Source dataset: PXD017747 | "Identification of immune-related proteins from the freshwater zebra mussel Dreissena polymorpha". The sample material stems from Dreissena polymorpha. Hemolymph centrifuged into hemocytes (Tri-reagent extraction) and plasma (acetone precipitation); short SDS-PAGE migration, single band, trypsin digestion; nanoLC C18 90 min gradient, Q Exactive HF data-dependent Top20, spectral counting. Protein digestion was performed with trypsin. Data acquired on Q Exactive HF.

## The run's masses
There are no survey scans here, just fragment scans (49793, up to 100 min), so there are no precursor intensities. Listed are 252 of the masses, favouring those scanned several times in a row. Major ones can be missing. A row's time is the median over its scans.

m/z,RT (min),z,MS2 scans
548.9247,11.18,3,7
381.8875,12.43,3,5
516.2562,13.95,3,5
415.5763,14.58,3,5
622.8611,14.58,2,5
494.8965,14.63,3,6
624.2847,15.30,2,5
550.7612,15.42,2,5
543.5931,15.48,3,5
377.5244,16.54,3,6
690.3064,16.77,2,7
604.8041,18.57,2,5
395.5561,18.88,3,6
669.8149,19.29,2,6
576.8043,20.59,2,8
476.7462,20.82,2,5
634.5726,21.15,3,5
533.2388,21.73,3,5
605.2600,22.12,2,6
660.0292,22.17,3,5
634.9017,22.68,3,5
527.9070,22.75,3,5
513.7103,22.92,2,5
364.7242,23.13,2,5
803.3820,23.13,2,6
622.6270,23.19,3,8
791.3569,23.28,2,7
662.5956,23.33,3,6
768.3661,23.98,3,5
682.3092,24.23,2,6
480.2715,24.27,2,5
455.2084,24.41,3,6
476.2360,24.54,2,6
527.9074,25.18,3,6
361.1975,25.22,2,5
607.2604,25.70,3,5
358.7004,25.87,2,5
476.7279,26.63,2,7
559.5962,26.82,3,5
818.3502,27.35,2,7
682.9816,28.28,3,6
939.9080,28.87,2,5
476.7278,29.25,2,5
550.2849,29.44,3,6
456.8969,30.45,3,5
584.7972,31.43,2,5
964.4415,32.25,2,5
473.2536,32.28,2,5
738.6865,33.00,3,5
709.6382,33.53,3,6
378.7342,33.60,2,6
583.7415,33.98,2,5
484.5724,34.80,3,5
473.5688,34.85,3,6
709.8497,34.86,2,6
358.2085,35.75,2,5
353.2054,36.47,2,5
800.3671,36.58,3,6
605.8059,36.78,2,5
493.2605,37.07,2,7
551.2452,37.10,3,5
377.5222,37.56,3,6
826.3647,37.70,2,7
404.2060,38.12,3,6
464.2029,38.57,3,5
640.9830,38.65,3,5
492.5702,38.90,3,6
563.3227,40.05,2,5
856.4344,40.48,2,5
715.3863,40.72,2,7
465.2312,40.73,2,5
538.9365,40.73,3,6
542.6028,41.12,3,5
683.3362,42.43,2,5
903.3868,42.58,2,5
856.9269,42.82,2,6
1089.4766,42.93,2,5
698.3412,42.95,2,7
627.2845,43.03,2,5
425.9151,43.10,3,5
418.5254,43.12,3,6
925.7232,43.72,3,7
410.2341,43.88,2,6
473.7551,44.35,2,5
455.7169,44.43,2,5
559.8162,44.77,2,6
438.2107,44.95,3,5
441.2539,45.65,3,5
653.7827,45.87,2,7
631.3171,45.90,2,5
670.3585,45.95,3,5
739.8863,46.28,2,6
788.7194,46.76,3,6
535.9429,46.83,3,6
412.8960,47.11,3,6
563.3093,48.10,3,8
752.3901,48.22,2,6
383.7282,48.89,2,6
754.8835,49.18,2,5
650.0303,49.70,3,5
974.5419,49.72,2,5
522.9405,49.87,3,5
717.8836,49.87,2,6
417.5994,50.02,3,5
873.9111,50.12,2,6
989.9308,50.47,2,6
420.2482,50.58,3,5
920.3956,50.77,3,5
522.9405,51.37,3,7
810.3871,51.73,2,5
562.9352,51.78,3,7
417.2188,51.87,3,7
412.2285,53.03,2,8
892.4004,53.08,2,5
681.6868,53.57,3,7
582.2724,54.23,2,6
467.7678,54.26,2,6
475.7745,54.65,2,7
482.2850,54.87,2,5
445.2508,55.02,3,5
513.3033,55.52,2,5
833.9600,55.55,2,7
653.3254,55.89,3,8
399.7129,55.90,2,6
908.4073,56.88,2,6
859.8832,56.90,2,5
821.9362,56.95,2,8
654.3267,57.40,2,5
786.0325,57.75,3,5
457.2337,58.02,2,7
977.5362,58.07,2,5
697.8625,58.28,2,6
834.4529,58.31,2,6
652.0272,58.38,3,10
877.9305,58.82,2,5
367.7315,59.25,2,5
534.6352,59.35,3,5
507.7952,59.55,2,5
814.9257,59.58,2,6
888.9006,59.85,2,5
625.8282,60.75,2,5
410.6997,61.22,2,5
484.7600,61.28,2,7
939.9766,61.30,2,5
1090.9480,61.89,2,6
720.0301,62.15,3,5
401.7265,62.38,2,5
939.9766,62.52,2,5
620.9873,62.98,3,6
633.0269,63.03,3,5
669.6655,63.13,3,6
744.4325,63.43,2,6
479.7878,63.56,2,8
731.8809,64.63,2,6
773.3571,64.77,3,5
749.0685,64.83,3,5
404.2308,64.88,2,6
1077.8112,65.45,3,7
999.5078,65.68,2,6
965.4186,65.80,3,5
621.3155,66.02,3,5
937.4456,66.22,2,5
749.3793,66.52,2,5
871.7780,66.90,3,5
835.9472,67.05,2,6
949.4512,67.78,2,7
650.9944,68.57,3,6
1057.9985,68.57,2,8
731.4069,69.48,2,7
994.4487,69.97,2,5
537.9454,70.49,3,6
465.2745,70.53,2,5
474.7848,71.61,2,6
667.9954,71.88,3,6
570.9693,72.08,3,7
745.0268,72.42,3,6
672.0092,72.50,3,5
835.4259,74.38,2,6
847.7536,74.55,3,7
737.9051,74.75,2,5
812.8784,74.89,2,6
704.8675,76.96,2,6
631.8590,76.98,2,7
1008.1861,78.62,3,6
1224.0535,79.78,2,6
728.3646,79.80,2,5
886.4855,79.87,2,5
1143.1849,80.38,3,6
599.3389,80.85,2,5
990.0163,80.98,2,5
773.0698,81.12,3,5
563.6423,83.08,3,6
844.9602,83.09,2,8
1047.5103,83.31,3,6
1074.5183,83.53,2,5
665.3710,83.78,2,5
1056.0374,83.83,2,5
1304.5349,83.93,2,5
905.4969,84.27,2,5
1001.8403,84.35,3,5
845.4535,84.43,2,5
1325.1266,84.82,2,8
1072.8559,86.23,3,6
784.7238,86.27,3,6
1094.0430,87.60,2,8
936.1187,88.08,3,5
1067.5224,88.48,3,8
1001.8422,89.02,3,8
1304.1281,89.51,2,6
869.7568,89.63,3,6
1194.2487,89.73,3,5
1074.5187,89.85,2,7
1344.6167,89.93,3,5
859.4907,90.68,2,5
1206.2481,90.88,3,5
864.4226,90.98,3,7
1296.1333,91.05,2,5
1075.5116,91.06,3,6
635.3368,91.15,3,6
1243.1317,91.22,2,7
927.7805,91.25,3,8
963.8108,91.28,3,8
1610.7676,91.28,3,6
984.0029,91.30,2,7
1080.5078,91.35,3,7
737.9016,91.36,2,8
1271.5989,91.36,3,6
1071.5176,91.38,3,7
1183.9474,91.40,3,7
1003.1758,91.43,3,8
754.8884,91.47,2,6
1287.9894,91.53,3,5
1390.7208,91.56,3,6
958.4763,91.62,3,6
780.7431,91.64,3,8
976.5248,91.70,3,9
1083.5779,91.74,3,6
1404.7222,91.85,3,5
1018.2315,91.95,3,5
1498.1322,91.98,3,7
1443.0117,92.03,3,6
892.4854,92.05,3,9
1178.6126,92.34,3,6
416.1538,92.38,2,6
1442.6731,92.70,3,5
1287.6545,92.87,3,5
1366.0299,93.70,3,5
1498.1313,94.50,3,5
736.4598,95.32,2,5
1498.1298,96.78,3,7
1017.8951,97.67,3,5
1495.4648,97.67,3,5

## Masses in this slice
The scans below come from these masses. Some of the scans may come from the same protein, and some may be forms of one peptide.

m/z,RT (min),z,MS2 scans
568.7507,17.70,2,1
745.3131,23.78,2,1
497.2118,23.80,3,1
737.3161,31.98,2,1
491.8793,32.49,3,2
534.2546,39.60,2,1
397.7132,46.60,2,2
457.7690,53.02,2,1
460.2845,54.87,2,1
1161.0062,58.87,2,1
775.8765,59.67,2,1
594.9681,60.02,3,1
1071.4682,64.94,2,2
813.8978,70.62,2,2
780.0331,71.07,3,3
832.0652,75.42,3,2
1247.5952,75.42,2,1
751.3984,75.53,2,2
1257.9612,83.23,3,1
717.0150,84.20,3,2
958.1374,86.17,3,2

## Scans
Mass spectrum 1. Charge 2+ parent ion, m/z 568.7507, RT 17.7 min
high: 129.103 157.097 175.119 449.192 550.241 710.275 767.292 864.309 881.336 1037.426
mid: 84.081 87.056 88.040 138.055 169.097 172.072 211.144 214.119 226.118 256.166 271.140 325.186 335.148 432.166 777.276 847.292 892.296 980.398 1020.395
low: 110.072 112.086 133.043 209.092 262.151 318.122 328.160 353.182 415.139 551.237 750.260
Marked peaks: {"87.056": "immonium N", "112.086": "immonium R-17", "129.103": "a(2)", "133.043": "immonium C(cam)", "157.097": "b(2)", "172.072": "NG internal", "175.119": "y(1)", "214.119": "VN internal", "256.166": "b(3)", "271.140": "GVN internal", "318.122": "y(2)-17", "328.160": "GVNG internal", "335.148": "y(2)", "353.182": "b(4)-17", "432.166": "y(3)-17", "449.192": "y(3)", "550.241": "y(4)", "710.275": "y(5)", "750.260": "y(6)-17", "767.292": "y(6)", "864.309": "y(7)-17", "881.336": "y(7)", "980.398": "y(8)", "1020.395": "y(9)-17", "1037.426": "y(9)"}
Candidate: VGVNGC(cam)TNC(cam)R, very strong

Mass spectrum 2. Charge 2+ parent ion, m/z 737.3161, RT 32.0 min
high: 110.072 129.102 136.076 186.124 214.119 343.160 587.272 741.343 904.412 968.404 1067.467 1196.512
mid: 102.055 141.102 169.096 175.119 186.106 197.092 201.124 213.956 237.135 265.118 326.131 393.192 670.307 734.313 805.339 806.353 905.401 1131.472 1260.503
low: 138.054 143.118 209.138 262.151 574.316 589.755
Marked peaks: {"102.055": "immonium E", "110.072": "immonium H", "136.076": "immonium Y", "175.119": "y(1)", "186.124": "a(2)", "197.092": "b(2)-17", "214.119": "b(2)", "262.151": "y(2)", "326.131": "b(3)-17", "343.160": "b(3)", "393.192": "y(3)", "587.272": "y(5)", "670.307": "y(6)-64", "734.313": "y(6)", "741.343": "y(7)-64", "805.339": "y(7)", "904.412": "y(8)-64", "968.404": "y(8)", "1067.467": "y(9)-64", "1131.472": "y(9)", "1196.512": "y(10)-64", "1260.503": "y(10)"}
Candidate: NVEYYAM(ox)GHMSR, very strong

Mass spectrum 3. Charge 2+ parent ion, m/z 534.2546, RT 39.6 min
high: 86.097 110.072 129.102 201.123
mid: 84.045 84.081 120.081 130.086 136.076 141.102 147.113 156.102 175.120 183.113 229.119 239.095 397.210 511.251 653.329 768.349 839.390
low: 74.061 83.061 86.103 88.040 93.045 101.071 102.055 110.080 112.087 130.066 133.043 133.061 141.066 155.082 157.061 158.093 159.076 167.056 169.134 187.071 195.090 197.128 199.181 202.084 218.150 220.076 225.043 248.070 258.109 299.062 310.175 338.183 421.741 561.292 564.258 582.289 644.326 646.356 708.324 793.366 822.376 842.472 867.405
Marked peaks: {"84.081": "immonium K-17", "86.097": "immonium L/I", "88.040": "a(1)", "129.102": "y(1)-18", "130.086": "y(1)-17", "136.076": "immonium Y", "147.113": "y(1)", "159.076": "AD-28 internal", "187.071": "AD internal", "201.123": "a(2)", "202.084": "NS internal", "229.119": "b(2)", "258.109": "ADA internal", "310.175": "y(2)", "397.210": "y(3)", "511.251": "y(4)", "582.289": "y(5)", "653.329": "y(6)", "768.349": "y(7)", "839.390": "y(8)"}
Candidate: DIADAANSYK, very strong

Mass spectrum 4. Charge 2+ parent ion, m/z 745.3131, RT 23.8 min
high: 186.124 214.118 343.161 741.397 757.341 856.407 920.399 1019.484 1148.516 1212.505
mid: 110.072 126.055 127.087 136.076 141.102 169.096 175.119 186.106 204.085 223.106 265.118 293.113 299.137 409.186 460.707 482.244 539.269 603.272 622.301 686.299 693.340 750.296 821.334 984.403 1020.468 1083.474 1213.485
Compared with scan 2, the neutral mass is about 15.99 Da heavier. Recurring here: scan 2's b(2), b(3) and y(1). Shifted by that mass: that scan's y(3) to 409.186, y(5) to 603.272, y(6) to 750.296, y(7) to 821.334, y(8) to 984.403.
Marked peaks: {"110.072": "immonium H", "136.076": "immonium Y", "175.119": "y(1)", "186.124": "a(2)", "214.118": "b(2)", "265.118": "EY-28 internal", "293.113": "EY internal", "343.161": "b(3)", "409.186": "y(3)", "482.244": "y(4)-64", "539.269": "y(5)-64", "603.272": "y(5)", "686.299": "y(6)-64", "750.296": "y(6)", "757.341": "y(7)-64", "821.334": "y(7)", "920.399": "y(8)-64", "984.403": "y(8)", "1083.474": "y(9)-64", "1212.505": "y(10)-64"}
Candidate: NVEYYAM(ox)GHM(ox)SR, very strong

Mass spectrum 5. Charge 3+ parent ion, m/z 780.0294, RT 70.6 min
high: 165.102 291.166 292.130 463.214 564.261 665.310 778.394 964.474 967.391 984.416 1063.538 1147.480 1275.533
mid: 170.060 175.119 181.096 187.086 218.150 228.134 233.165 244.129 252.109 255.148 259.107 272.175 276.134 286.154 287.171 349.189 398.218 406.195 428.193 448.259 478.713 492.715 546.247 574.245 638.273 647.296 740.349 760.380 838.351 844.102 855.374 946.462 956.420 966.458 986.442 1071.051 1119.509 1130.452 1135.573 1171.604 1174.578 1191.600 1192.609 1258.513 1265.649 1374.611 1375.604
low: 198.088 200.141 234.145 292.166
Marked peaks: {"200.141": "QV-28 internal", "228.134": "QV internal", "233.165": "a(2)", "234.145": "y(2)", "252.109": "HN internal", "286.154": "VW internal", "291.166": "y(3)", "292.130": "YQ internal", "398.218": "b(3)", "406.195": "y(4)", "428.193": "b(7)^2+", "463.214": "y(5)", "492.715": "b(8)^2+", "546.247": "y(6)-18", "564.261": "y(6)", "574.245": "b(9)^2+", "638.273": "b(10)^2+", "647.296": "y(7)-18", "665.310": "y(7)", "740.349": "b(6)", "760.380": "y(8)-18", "778.394": "y(8)", "838.351": "b(7)-17", "855.374": "b(7)", "946.462": "y(9)-18", "956.420": "a(8)", "964.474": "y(9)", "967.391": "b(8)-17", "984.416": "b(8)", "1063.538": "y(10)", "1130.452": "b(9)-17", "1147.480": "b(9)", "1174.578": "y(11)-17", "1191.600": "y(11)", "1258.513": "b(10)-17", "1275.533": "b(10)", "1374.611": "b(11)", "1375.604": "b(11) isotope"}
Candidate: FLHNNNDEYQVWLTTGDGSK, very strong

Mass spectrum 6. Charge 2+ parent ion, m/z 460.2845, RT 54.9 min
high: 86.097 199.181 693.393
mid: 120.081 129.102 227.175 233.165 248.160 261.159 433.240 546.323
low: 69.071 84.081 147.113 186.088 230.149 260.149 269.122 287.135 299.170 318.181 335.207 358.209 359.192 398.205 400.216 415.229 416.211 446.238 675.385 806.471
Marked peaks: {"84.081": "immonium K-17", "86.097": "immonium L/I", "120.081": "immonium F", "129.102": "y(1)-18", "147.113": "y(1)", "186.088": "GQ internal", "199.181": "a(2)", "227.175": "b(2)", "230.149": "y(2)-18", "233.165": "IF-28 internal", "248.160": "y(2)", "261.159": "IF internal", "269.122": "GQT-18 internal", "287.135": "GQT internal", "299.170": "IGQ internal", "318.181": "FIG internal", "358.209": "y(3)-18", "359.192": "y(3)-17", "400.216": "IGQT internal", "415.229": "y(4)-18", "416.211": "y(4)-17", "433.240": "y(4)", "446.238": "FIGQ internal", "546.323": "y(5)", "675.385": "y(6)-18", "693.393": "y(6)", "806.471": "y(7)"}
Candidate: IIFIGQTK, strong; alternatively LIFIGQTK, very weak
Mass alone cannot separate the I and L versions.

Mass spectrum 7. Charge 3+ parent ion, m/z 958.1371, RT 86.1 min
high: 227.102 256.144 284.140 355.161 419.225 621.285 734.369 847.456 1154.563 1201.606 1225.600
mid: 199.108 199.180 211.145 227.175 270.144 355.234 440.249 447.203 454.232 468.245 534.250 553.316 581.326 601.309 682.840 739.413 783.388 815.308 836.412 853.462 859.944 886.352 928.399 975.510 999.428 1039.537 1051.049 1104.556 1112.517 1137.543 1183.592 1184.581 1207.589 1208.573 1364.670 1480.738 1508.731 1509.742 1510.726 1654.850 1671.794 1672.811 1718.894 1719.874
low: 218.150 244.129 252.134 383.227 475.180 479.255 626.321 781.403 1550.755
Marked peaks: {"199.108": "PE-28 internal", "199.180": "a(2)", "218.150": "y(2)", "227.102": "PE internal", "227.175": "b(2)", "256.144": "PW-28 internal", "284.140": "PW internal", "355.161": "PEQ internal", "355.234": "QIL internal", "419.225": "y(4)", "447.203": "PWY internal", "468.245": "PEQI internal", "479.255": "y(9)-18^2+", "534.250": "y(5)", "581.326": "PEQIL internal", "601.309": "y(11)^2+", "621.285": "y(6)", "682.840": "y(12)^2+", "734.369": "y(7)", "739.413": "b(6)", "847.456": "y(8)", "853.462": "b(7)", "975.510": "y(9)", "1039.537": "b(8)", "1104.556": "y(10)", "1137.543": "b(9)-17", "1154.563": "b(9)", "1183.592": "y(11)-18", "1184.581": "y(11)-17", "1201.606": "y(11)", "1207.589": "b(10)-18", "1208.573": "b(10)-17", "1225.600": "b(10)", "1364.670": "y(12)", "1480.738": "a(12)", "1508.731": "b(12)", "1509.742": "b(12) isotope", "1550.755": "y(13)", "1671.794": "b(13)", "1672.811": "b(13) isotope"}
Candidate: LLIFDHNWDAPWYPEQILSDSNAK, very strong

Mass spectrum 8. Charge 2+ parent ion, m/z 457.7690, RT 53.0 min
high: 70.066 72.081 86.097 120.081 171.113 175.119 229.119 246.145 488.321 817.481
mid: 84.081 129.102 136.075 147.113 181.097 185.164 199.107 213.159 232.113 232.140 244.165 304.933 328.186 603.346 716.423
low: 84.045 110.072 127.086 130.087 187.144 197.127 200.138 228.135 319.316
Marked peaks: no assignments
Candidate: unknown

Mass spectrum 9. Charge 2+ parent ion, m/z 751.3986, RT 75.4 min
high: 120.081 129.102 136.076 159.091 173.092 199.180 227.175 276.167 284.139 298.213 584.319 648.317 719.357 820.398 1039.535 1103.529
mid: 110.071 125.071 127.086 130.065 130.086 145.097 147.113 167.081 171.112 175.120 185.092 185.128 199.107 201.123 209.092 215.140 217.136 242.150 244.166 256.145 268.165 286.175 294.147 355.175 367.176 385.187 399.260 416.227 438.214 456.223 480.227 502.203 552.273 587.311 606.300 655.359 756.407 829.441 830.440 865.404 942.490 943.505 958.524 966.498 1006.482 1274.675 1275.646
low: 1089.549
Marked peaks: {"129.102": "y(1)-18", "130.086": "y(1)-17", "145.097": "AT-28 internal", "147.113": "y(1)", "159.091": "immonium W", "171.112": "TP-28 internal", "173.092": "AT internal", "185.128": "LA internal", "199.107": "TP internal", "199.180": "a(2)", "227.175": "b(2)", "256.145": "PW-28 internal", "268.165": "LAT-18 internal", "284.139": "PW internal", "286.175": "LAT internal", "294.147": "y(2)", "298.213": "b(3)", "355.175": "PAW internal", "367.176": "TPW-18 internal", "385.187": "TPW internal", "399.260": "b(4)", "416.227": "y(3)-64", "456.223": "ATPW internal", "480.227": "y(3)", "552.273": "y(9)^2+", "584.319": "y(5)-64", "648.317": "y(5)", "655.359": "y(6)-64", "719.357": "y(6)", "756.407": "y(7)-64", "820.398": "y(7)", "1006.482": "y(8)", "1039.535": "y(9)-64", "1103.529": "y(9)"}
Candidate: ILATPWTAPAWM(ox)K, very strong

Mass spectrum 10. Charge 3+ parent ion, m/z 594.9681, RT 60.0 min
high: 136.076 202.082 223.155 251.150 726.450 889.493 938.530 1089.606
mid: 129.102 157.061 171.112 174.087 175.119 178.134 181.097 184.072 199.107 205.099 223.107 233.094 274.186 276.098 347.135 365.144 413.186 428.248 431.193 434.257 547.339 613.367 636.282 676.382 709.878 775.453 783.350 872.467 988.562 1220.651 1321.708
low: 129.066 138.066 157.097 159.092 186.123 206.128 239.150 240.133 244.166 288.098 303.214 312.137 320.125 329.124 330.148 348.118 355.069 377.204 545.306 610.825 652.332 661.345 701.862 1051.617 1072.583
Marked peaks: {"136.076": "immonium Y", "171.112": "PT-28 internal", "174.087": "a(2)", "175.119": "y(1)", "181.097": "PT-18 internal", "184.072": "b(2)-18", "199.107": "PT internal", "202.082": "b(2)", "205.099": "TM-28 internal", "233.094": "TM internal", "303.214": "y(2)", "312.137": "PTM-18 internal", "330.148": "PTM internal", "347.135": "b(3)-18", "348.118": "b(3)-17", "365.144": "b(3)", "434.257": "y(3)", "545.306": "y(9)^2+", "547.339": "y(4)", "610.825": "y(10)^2+", "661.345": "y(11)^2+", "676.382": "y(5)", "709.878": "y(12)^2+", "775.453": "y(6)", "872.467": "y(7)-17", "889.493": "y(7)", "988.562": "y(8)", "1072.583": "y(9)-17", "1089.606": "y(9)", "1220.651": "y(10)", "1321.708": "y(11)"}
Candidate: NSYPTMTVNVELMKR, very strong
Looks chimeric with: HLPDLPLEVR (2+), giving b(2) 251.150, y(2) 274.186, y(5) 613.367, y(6) 726.450, y(8) 938.530, y(9) 1051.617

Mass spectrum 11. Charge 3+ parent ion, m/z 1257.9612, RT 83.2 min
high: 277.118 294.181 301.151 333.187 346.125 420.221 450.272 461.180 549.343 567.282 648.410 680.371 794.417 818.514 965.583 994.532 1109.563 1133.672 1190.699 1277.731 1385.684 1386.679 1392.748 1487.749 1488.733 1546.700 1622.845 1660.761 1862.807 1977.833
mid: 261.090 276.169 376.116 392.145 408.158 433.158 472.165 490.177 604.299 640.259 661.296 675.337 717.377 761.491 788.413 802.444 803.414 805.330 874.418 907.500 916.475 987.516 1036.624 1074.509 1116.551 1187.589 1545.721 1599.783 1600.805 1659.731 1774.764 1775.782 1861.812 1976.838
Marked peaks: no assignments
Candidate: no peptide assigned

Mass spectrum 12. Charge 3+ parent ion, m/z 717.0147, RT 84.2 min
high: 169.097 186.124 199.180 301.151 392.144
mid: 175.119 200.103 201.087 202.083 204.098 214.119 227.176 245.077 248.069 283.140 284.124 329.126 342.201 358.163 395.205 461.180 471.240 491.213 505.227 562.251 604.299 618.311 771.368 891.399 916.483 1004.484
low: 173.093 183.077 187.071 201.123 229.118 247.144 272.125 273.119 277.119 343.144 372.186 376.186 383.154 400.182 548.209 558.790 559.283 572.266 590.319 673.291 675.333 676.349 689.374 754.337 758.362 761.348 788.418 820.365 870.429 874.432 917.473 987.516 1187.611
Marked peaks: no assignments
Candidate: no confident match

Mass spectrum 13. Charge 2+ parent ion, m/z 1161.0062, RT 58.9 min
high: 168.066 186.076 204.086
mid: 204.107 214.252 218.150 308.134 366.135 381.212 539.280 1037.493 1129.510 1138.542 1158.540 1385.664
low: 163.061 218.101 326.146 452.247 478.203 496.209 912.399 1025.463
Marked peaks: {"218.150": "y(2)", "308.134": "b(3)-18", "326.146": "b(3)", "381.212": "y(3)", "452.247": "y(4)", "539.280": "y(5)", "1158.540": "y(11)", "1385.664": "y(13)"}
Candidate: TSHSM(ox)FGGDLNGGDNYLSAYAK, strong

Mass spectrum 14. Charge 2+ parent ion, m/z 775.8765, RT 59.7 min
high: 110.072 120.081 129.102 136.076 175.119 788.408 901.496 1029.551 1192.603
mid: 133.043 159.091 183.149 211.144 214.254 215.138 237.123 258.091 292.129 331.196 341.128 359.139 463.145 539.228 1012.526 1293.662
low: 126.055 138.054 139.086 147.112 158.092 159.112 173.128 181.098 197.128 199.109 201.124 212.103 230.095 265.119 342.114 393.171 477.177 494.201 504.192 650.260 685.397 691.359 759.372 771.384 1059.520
Marked peaks: {"133.043": "a(1)", "136.076": "immonium Y", "158.092": "y(1)-17", "175.119": "y(1)", "181.098": "PT-18 internal", "183.149": "LP-28 internal", "199.109": "PT internal", "211.144": "LP internal", "230.095": "a(2)", "237.123": "TY-28 internal", "258.091": "b(2)", "265.119": "TY internal", "292.129": "YQ internal", "341.128": "b(3)-18", "359.139": "b(3)", "504.192": "b(4)-18", "650.260": "b(5)", "691.359": "y(6)", "771.384": "y(7)-17", "788.408": "y(7)", "901.496": "y(8)", "1012.526": "y(9)-17", "1029.551": "y(9)", "1293.662": "y(11)"}
Candidate: C(cam)PTYQLPSGC(cam)VLR, very strong

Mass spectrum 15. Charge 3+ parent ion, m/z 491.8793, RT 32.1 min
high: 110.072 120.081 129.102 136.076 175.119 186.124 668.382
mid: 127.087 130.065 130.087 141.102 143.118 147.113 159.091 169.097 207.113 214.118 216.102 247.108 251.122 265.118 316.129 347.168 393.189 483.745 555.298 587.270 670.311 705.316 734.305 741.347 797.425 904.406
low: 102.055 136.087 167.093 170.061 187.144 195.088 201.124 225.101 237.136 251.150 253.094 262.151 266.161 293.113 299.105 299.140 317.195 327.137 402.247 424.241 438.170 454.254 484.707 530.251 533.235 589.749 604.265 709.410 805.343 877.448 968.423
The same neutral mass as scan 2, in a different charge state and at about the same time. Recurring here: scan 2's b(2), y(1), y(2), y(3), y(5), y(6) and y(7).
Marked peaks: {"102.055": "immonium E", "110.072": "immonium H", "136.076": "immonium Y", "167.093": "GH-28 internal", "175.119": "y(1)", "186.124": "a(2)", "195.088": "GH internal", "214.118": "b(2)", "262.151": "y(2)", "265.118": "EY-28 internal", "293.113": "EY internal", "393.189": "y(3)", "484.707": "y(8)^2+", "530.251": "y(4)", "587.270": "y(5)", "670.311": "y(6)-64", "734.305": "y(6)", "741.347": "y(7)-64", "805.343": "y(7)", "904.406": "y(8)-64"}
Candidate: NVEYYAM(ox)GHMSR, very strong
Looks chimeric with: WELTHAAR (2+), giving b(2) 316.129, y(3) 317.195, y(4) 454.254, y(5) 555.298, y(6) 668.382, y(7) 797.425

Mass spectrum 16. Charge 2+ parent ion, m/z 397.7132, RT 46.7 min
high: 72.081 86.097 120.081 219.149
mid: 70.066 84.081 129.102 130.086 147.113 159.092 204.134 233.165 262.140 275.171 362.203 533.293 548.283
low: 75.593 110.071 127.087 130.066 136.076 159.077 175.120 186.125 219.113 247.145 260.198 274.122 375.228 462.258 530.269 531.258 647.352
Marked peaks: {"72.081": "immonium V", "84.081": "immonium K-17", "120.081": "immonium F", "129.102": "y(1)-18", "130.086": "y(1)-17", "147.113": "y(1)", "159.077": "SA internal", "159.092": "immonium W", "186.125": "y(2)-18", "204.134": "y(2)", "219.149": "a(2)", "247.145": "b(2)", "275.171": "y(3)", "362.203": "y(4)", "530.269": "y(5)-18", "531.258": "y(5)-17", "548.283": "y(5)", "647.352": "y(6)"}
Candidate: FVWSAGK, very strong

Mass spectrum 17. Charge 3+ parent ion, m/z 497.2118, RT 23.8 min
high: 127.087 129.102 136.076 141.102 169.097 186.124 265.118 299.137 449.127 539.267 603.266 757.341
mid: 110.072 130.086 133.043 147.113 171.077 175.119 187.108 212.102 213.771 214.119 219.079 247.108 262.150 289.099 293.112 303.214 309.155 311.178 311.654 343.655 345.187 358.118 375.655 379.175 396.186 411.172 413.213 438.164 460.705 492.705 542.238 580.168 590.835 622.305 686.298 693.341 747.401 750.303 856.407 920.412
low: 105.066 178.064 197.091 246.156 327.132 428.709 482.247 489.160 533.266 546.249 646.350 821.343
Same neutral mass as scan 4, at another charge and at about the same time. Recurring here: that scan's b(2), y(1), y(5), y(6) and y(7).
Marked peaks: {"110.072": "immonium H", "136.076": "immonium Y", "175.119": "y(1)", "186.124": "a(2)", "197.091": "b(2)-17", "214.119": "b(2)", "262.150": "y(2)", "343.655": "y(6)-64^2+", "345.187": "y(3)-64", "375.655": "y(6)^2+", "379.175": "y(7)-64^2+", "411.172": "y(7)^2+", "460.705": "y(8)-64^2+", "482.247": "y(4)-64", "489.160": "M(ox)GHM(ox) internal", "492.705": "y(8)^2+", "539.267": "y(5)-64", "546.249": "y(4)", "603.266": "y(5)", "750.303": "y(6)", "757.341": "y(7)-64", "821.343": "y(7)"}
Candidate: NVEYYAM(ox)GHM(ox)SR, very strong

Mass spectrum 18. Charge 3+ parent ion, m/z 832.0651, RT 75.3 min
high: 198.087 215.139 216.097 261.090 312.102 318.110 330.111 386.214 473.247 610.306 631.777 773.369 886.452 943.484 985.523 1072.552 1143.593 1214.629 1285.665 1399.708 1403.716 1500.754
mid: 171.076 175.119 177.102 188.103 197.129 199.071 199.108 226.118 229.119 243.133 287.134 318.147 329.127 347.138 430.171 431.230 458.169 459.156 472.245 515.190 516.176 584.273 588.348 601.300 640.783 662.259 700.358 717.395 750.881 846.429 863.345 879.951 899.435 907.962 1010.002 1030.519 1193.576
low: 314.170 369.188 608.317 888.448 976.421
Marked peaks: {"175.119": "y(1)", "188.103": "a(2)", "197.129": "LT-18 internal", "198.087": "b(2)-18", "199.071": "b(2)-17", "215.139": "LT internal", "216.097": "b(2)", "261.090": "ME internal", "287.134": "TNA internal", "318.110": "MEG internal", "329.127": "b(3)-18", "330.111": "b(3)-17", "347.138": "b(3)", "369.188": "y(3)-17", "386.214": "y(3)", "458.169": "b(4)-18", "459.156": "b(4)-17", "473.247": "y(4)", "515.190": "b(5)-18", "516.176": "b(5)-17", "610.306": "y(5)", "662.259": "b(6)-18", "700.358": "y(13)^2+", "750.881": "y(14)^2+", "773.369": "y(6)", "886.452": "y(7)", "907.962": "y(18)^2+", "976.421": "b(10)-18", "985.523": "y(8)", "1010.002": "y(20)^2+", "1072.552": "y(9)", "1143.593": "y(10)", "1214.629": "y(11)", "1285.665": "y(12)", "1399.708": "y(13)", "1500.754": "y(14)"}
Candidate: QSMEGFGGSLTNAAASVIYHSPNR, very strong

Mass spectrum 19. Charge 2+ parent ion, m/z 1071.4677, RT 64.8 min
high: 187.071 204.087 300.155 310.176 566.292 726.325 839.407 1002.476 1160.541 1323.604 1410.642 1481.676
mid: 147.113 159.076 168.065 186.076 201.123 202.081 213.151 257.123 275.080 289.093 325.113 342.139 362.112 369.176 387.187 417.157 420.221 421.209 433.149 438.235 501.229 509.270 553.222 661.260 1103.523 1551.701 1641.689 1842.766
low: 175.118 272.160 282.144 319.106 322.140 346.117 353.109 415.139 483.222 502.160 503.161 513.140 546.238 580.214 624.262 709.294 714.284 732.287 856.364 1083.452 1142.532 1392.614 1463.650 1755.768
Marked peaks: {"147.113": "y(1)", "159.076": "a(2)", "187.071": "b(2)", "201.123": "LS internal", "202.081": "SN internal", "257.123": "GAQ internal", "272.160": "a(3)", "275.080": "NC(cam) internal", "282.144": "b(3)-18", "300.155": "b(3)", "310.176": "y(2)", "319.106": "C(cam)AS internal", "322.140": "ASY internal", "346.117": "NC(cam)A internal", "362.112": "SNC(cam) internal", "369.176": "b(4)-18", "387.187": "b(4)", "417.157": "C(cam)GAQ internal", "420.221": "y(3)-18", "421.209": "y(3)-17", "433.149": "SNC(cam)A internal", "438.235": "y(3)", "483.222": "b(5)-18", "501.229": "b(5)", "509.270": "y(4)", "566.292": "y(5)", "661.260": "b(6)", "709.294": "y(6)-17", "714.284": "b(7)-18", "726.325": "y(6)", "839.407": "y(7)", "1002.476": "y(8)", "1103.523": "y(9)", "1142.532": "y(10)-18", "1160.541": "y(10)", "1323.604": "y(11)", "1392.614": "y(12)-18", "1410.642": "y(12)", "1463.650": "y(13)-18", "1481.676": "y(13)", "1641.689": "y(14)", "1842.766": "y(16)"}
Candidate: DALSNC(cam)ASYGTYIC(cam)GAQYK, very strong

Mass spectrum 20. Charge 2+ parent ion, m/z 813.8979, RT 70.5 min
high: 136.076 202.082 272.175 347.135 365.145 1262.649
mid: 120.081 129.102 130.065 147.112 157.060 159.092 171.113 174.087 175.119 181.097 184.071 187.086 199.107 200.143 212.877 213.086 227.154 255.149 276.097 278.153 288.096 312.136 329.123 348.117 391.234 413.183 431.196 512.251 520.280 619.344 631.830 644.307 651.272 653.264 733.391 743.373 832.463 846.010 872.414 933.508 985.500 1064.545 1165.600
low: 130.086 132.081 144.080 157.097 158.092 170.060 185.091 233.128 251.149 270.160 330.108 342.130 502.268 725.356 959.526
Against scan 10, the neutral mass is about 156.10 Da lighter. Recurring here: that scan's b(2) and b(3). Shifted by that mass: that scan's y(2) to 147.112 (y(1) here), y(3) to 278.153 (y(2) here), y(4) to 391.234 (y(3) here), y(5) to 520.280 (y(4) here), y(6) to 619.344 (y(5) here).
Marked peaks: {"129.102": "y(1)-18", "130.086": "y(1)-17", "136.076": "immonium Y", "147.112": "y(1)", "171.113": "PT-28 internal", "174.087": "a(2)", "181.097": "PT-18 internal", "184.071": "b(2)-18", "199.107": "PT internal", "202.082": "b(2)", "278.153": "y(2)", "347.135": "b(3)-18", "348.117": "b(3)-17", "365.145": "b(3)", "391.234": "y(3)", "431.196": "PTMT internal", "502.268": "y(4)-18", "520.280": "y(4)", "619.344": "y(5)", "631.830": "y(11)^2+", "644.307": "PTMTVN internal", "733.391": "y(6)", "832.463": "y(7)", "933.508": "y(8)", "1064.545": "y(9)", "1165.600": "y(10)", "1262.649": "y(11)"}
Candidate: NSYPTMTVNVELMK, very strong

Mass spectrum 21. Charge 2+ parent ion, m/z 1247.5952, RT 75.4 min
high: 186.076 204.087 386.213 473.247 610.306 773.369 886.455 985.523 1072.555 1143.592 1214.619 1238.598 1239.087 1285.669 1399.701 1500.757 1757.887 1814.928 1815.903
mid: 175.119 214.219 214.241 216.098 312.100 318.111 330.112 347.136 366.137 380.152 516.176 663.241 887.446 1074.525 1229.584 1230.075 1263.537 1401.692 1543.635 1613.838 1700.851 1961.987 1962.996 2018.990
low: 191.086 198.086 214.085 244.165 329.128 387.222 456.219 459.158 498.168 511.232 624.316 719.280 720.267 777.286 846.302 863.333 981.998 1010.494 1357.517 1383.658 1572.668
Same neutral mass as scan 18, in a different charge state and at about the same time. Recurring here: that scan's y(7), y(8), y(9), y(10), y(11), y(12), y(13) and y(14).
Marked peaks: {"175.119": "y(1)", "198.086": "b(2)-18", "216.098": "b(2)", "318.111": "MEG internal", "329.128": "b(3)-18", "330.112": "b(3)-17", "347.136": "b(3)", "386.213": "y(3)", "456.219": "y(4)-17", "459.158": "b(4)-17", "473.247": "y(4)", "516.176": "b(5)-17", "610.306": "y(5)", "663.241": "b(6)-17", "719.280": "b(7)-18", "720.267": "b(7)-17", "773.369": "y(6)", "777.286": "b(8)-17", "863.333": "b(9)-18", "886.455": "y(7)", "985.523": "y(8)", "1072.555": "y(9)", "1074.525": "y(21)^2+", "1143.592": "y(10)", "1214.619": "y(11)", "1238.598": "prec-18^2+", "1239.087": "prec-17^2+", "1263.537": "b(13)-17", "1285.669": "y(12)", "1399.701": "y(13)", "1500.757": "y(14)", "1613.838": "y(15)", "1757.887": "y(17)", "1814.928": "y(18)", "1961.987": "y(19)", "1962.996": "y(19) isotope", "2018.990": "y(20)"}
Candidate: QSMEGFGGSLTNAAASVIYHSPNR, very strong

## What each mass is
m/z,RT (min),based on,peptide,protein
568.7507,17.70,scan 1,VGVNGC(cam)TNC(cam)R,Glucosylceramidase (A0A9D4BLY6)
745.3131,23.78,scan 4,NVEYYAM(ox)GHM(ox)SR,Glucosylceramidase (A0A9D4BLY6)
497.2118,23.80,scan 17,NVEYYAM(ox)GHM(ox)SR,Glucosylceramidase (A0A9D4BLY6)
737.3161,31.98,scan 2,NVEYYAM(ox)GHMSR,Glucosylceramidase (A0A9D4BLY6)
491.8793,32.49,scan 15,NVEYYAM(ox)GHMSR,Glucosylceramidase (A0A9D4BLY6)
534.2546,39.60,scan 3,DIADAANSYK,"Aconitate hydratase, mitochondrial (A0A9D4RML8)"
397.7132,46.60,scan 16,FVWSAGK,Calreticulin (A0A9D4RI67)
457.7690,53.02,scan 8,not assigned,-
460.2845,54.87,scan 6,IIFIGQTK,Glucosylceramidase (A0A9D4BLY6)
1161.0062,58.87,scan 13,TSHSM(ox)FGGDLNGGDNYLSAYAK,Glucosylceramidase (A0A9D4BLY6)
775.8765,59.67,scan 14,C(cam)PTYQLPSGC(cam)VLR,Uncharacterized protein (A0A9D4EAB5)
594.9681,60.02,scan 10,NSYPTMTVNVELMKR,Glucosylceramidase (A0A9D4BLY6)
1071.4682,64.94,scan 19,DALSNC(cam)ASYGTYIC(cam)GAQYK,Uncharacterized protein (A0A9D4EAB5)
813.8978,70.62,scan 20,NSYPTMTVNVELMK,Glucosylceramidase (A0A9D4BLY6)
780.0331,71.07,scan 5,FLHNNNDEYQVWLTTGDGSK,Glucosylceramidase (A0A9D4BLY6)
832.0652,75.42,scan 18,QSMEGFGGSLTNAAASVIYHSPNR,Glucosylceramidase (A0A9D4BLY6)
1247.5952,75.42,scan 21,QSMEGFGGSLTNAAASVIYHSPNR,Glucosylceramidase (A0A9D4BLY6)
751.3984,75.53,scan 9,ILATPWTAPAWM(ox)K,Glucosylceramidase (A0A9D4BLY6)
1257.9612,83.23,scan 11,not assigned,-
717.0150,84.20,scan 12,not assigned,-
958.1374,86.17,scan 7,LLIFDHNWDAPWYPEQILSDSNAK,Glucosylceramidase (A0A9D4BLY6)

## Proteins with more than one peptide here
- Scans 1, 2, 4, 5, 6, 7, 9, 10, 13, 15, 17, 18, 20 and 21: 10 peptides of Glucosylceramidase (DPMN_085471, A0A9D4BLY6). These scans cover residues 22-41, 69-92, 170-204, 234-248, 267-290, 344-351, 372-381 and 395-406 of its 430 residues.
- Scans 14 and 19: 2 peptides of Uncharacterized protein (DPMN_176533, A0A9D4EAB5). These scans cover residues 38-56 and 256-268 of its 387 residues.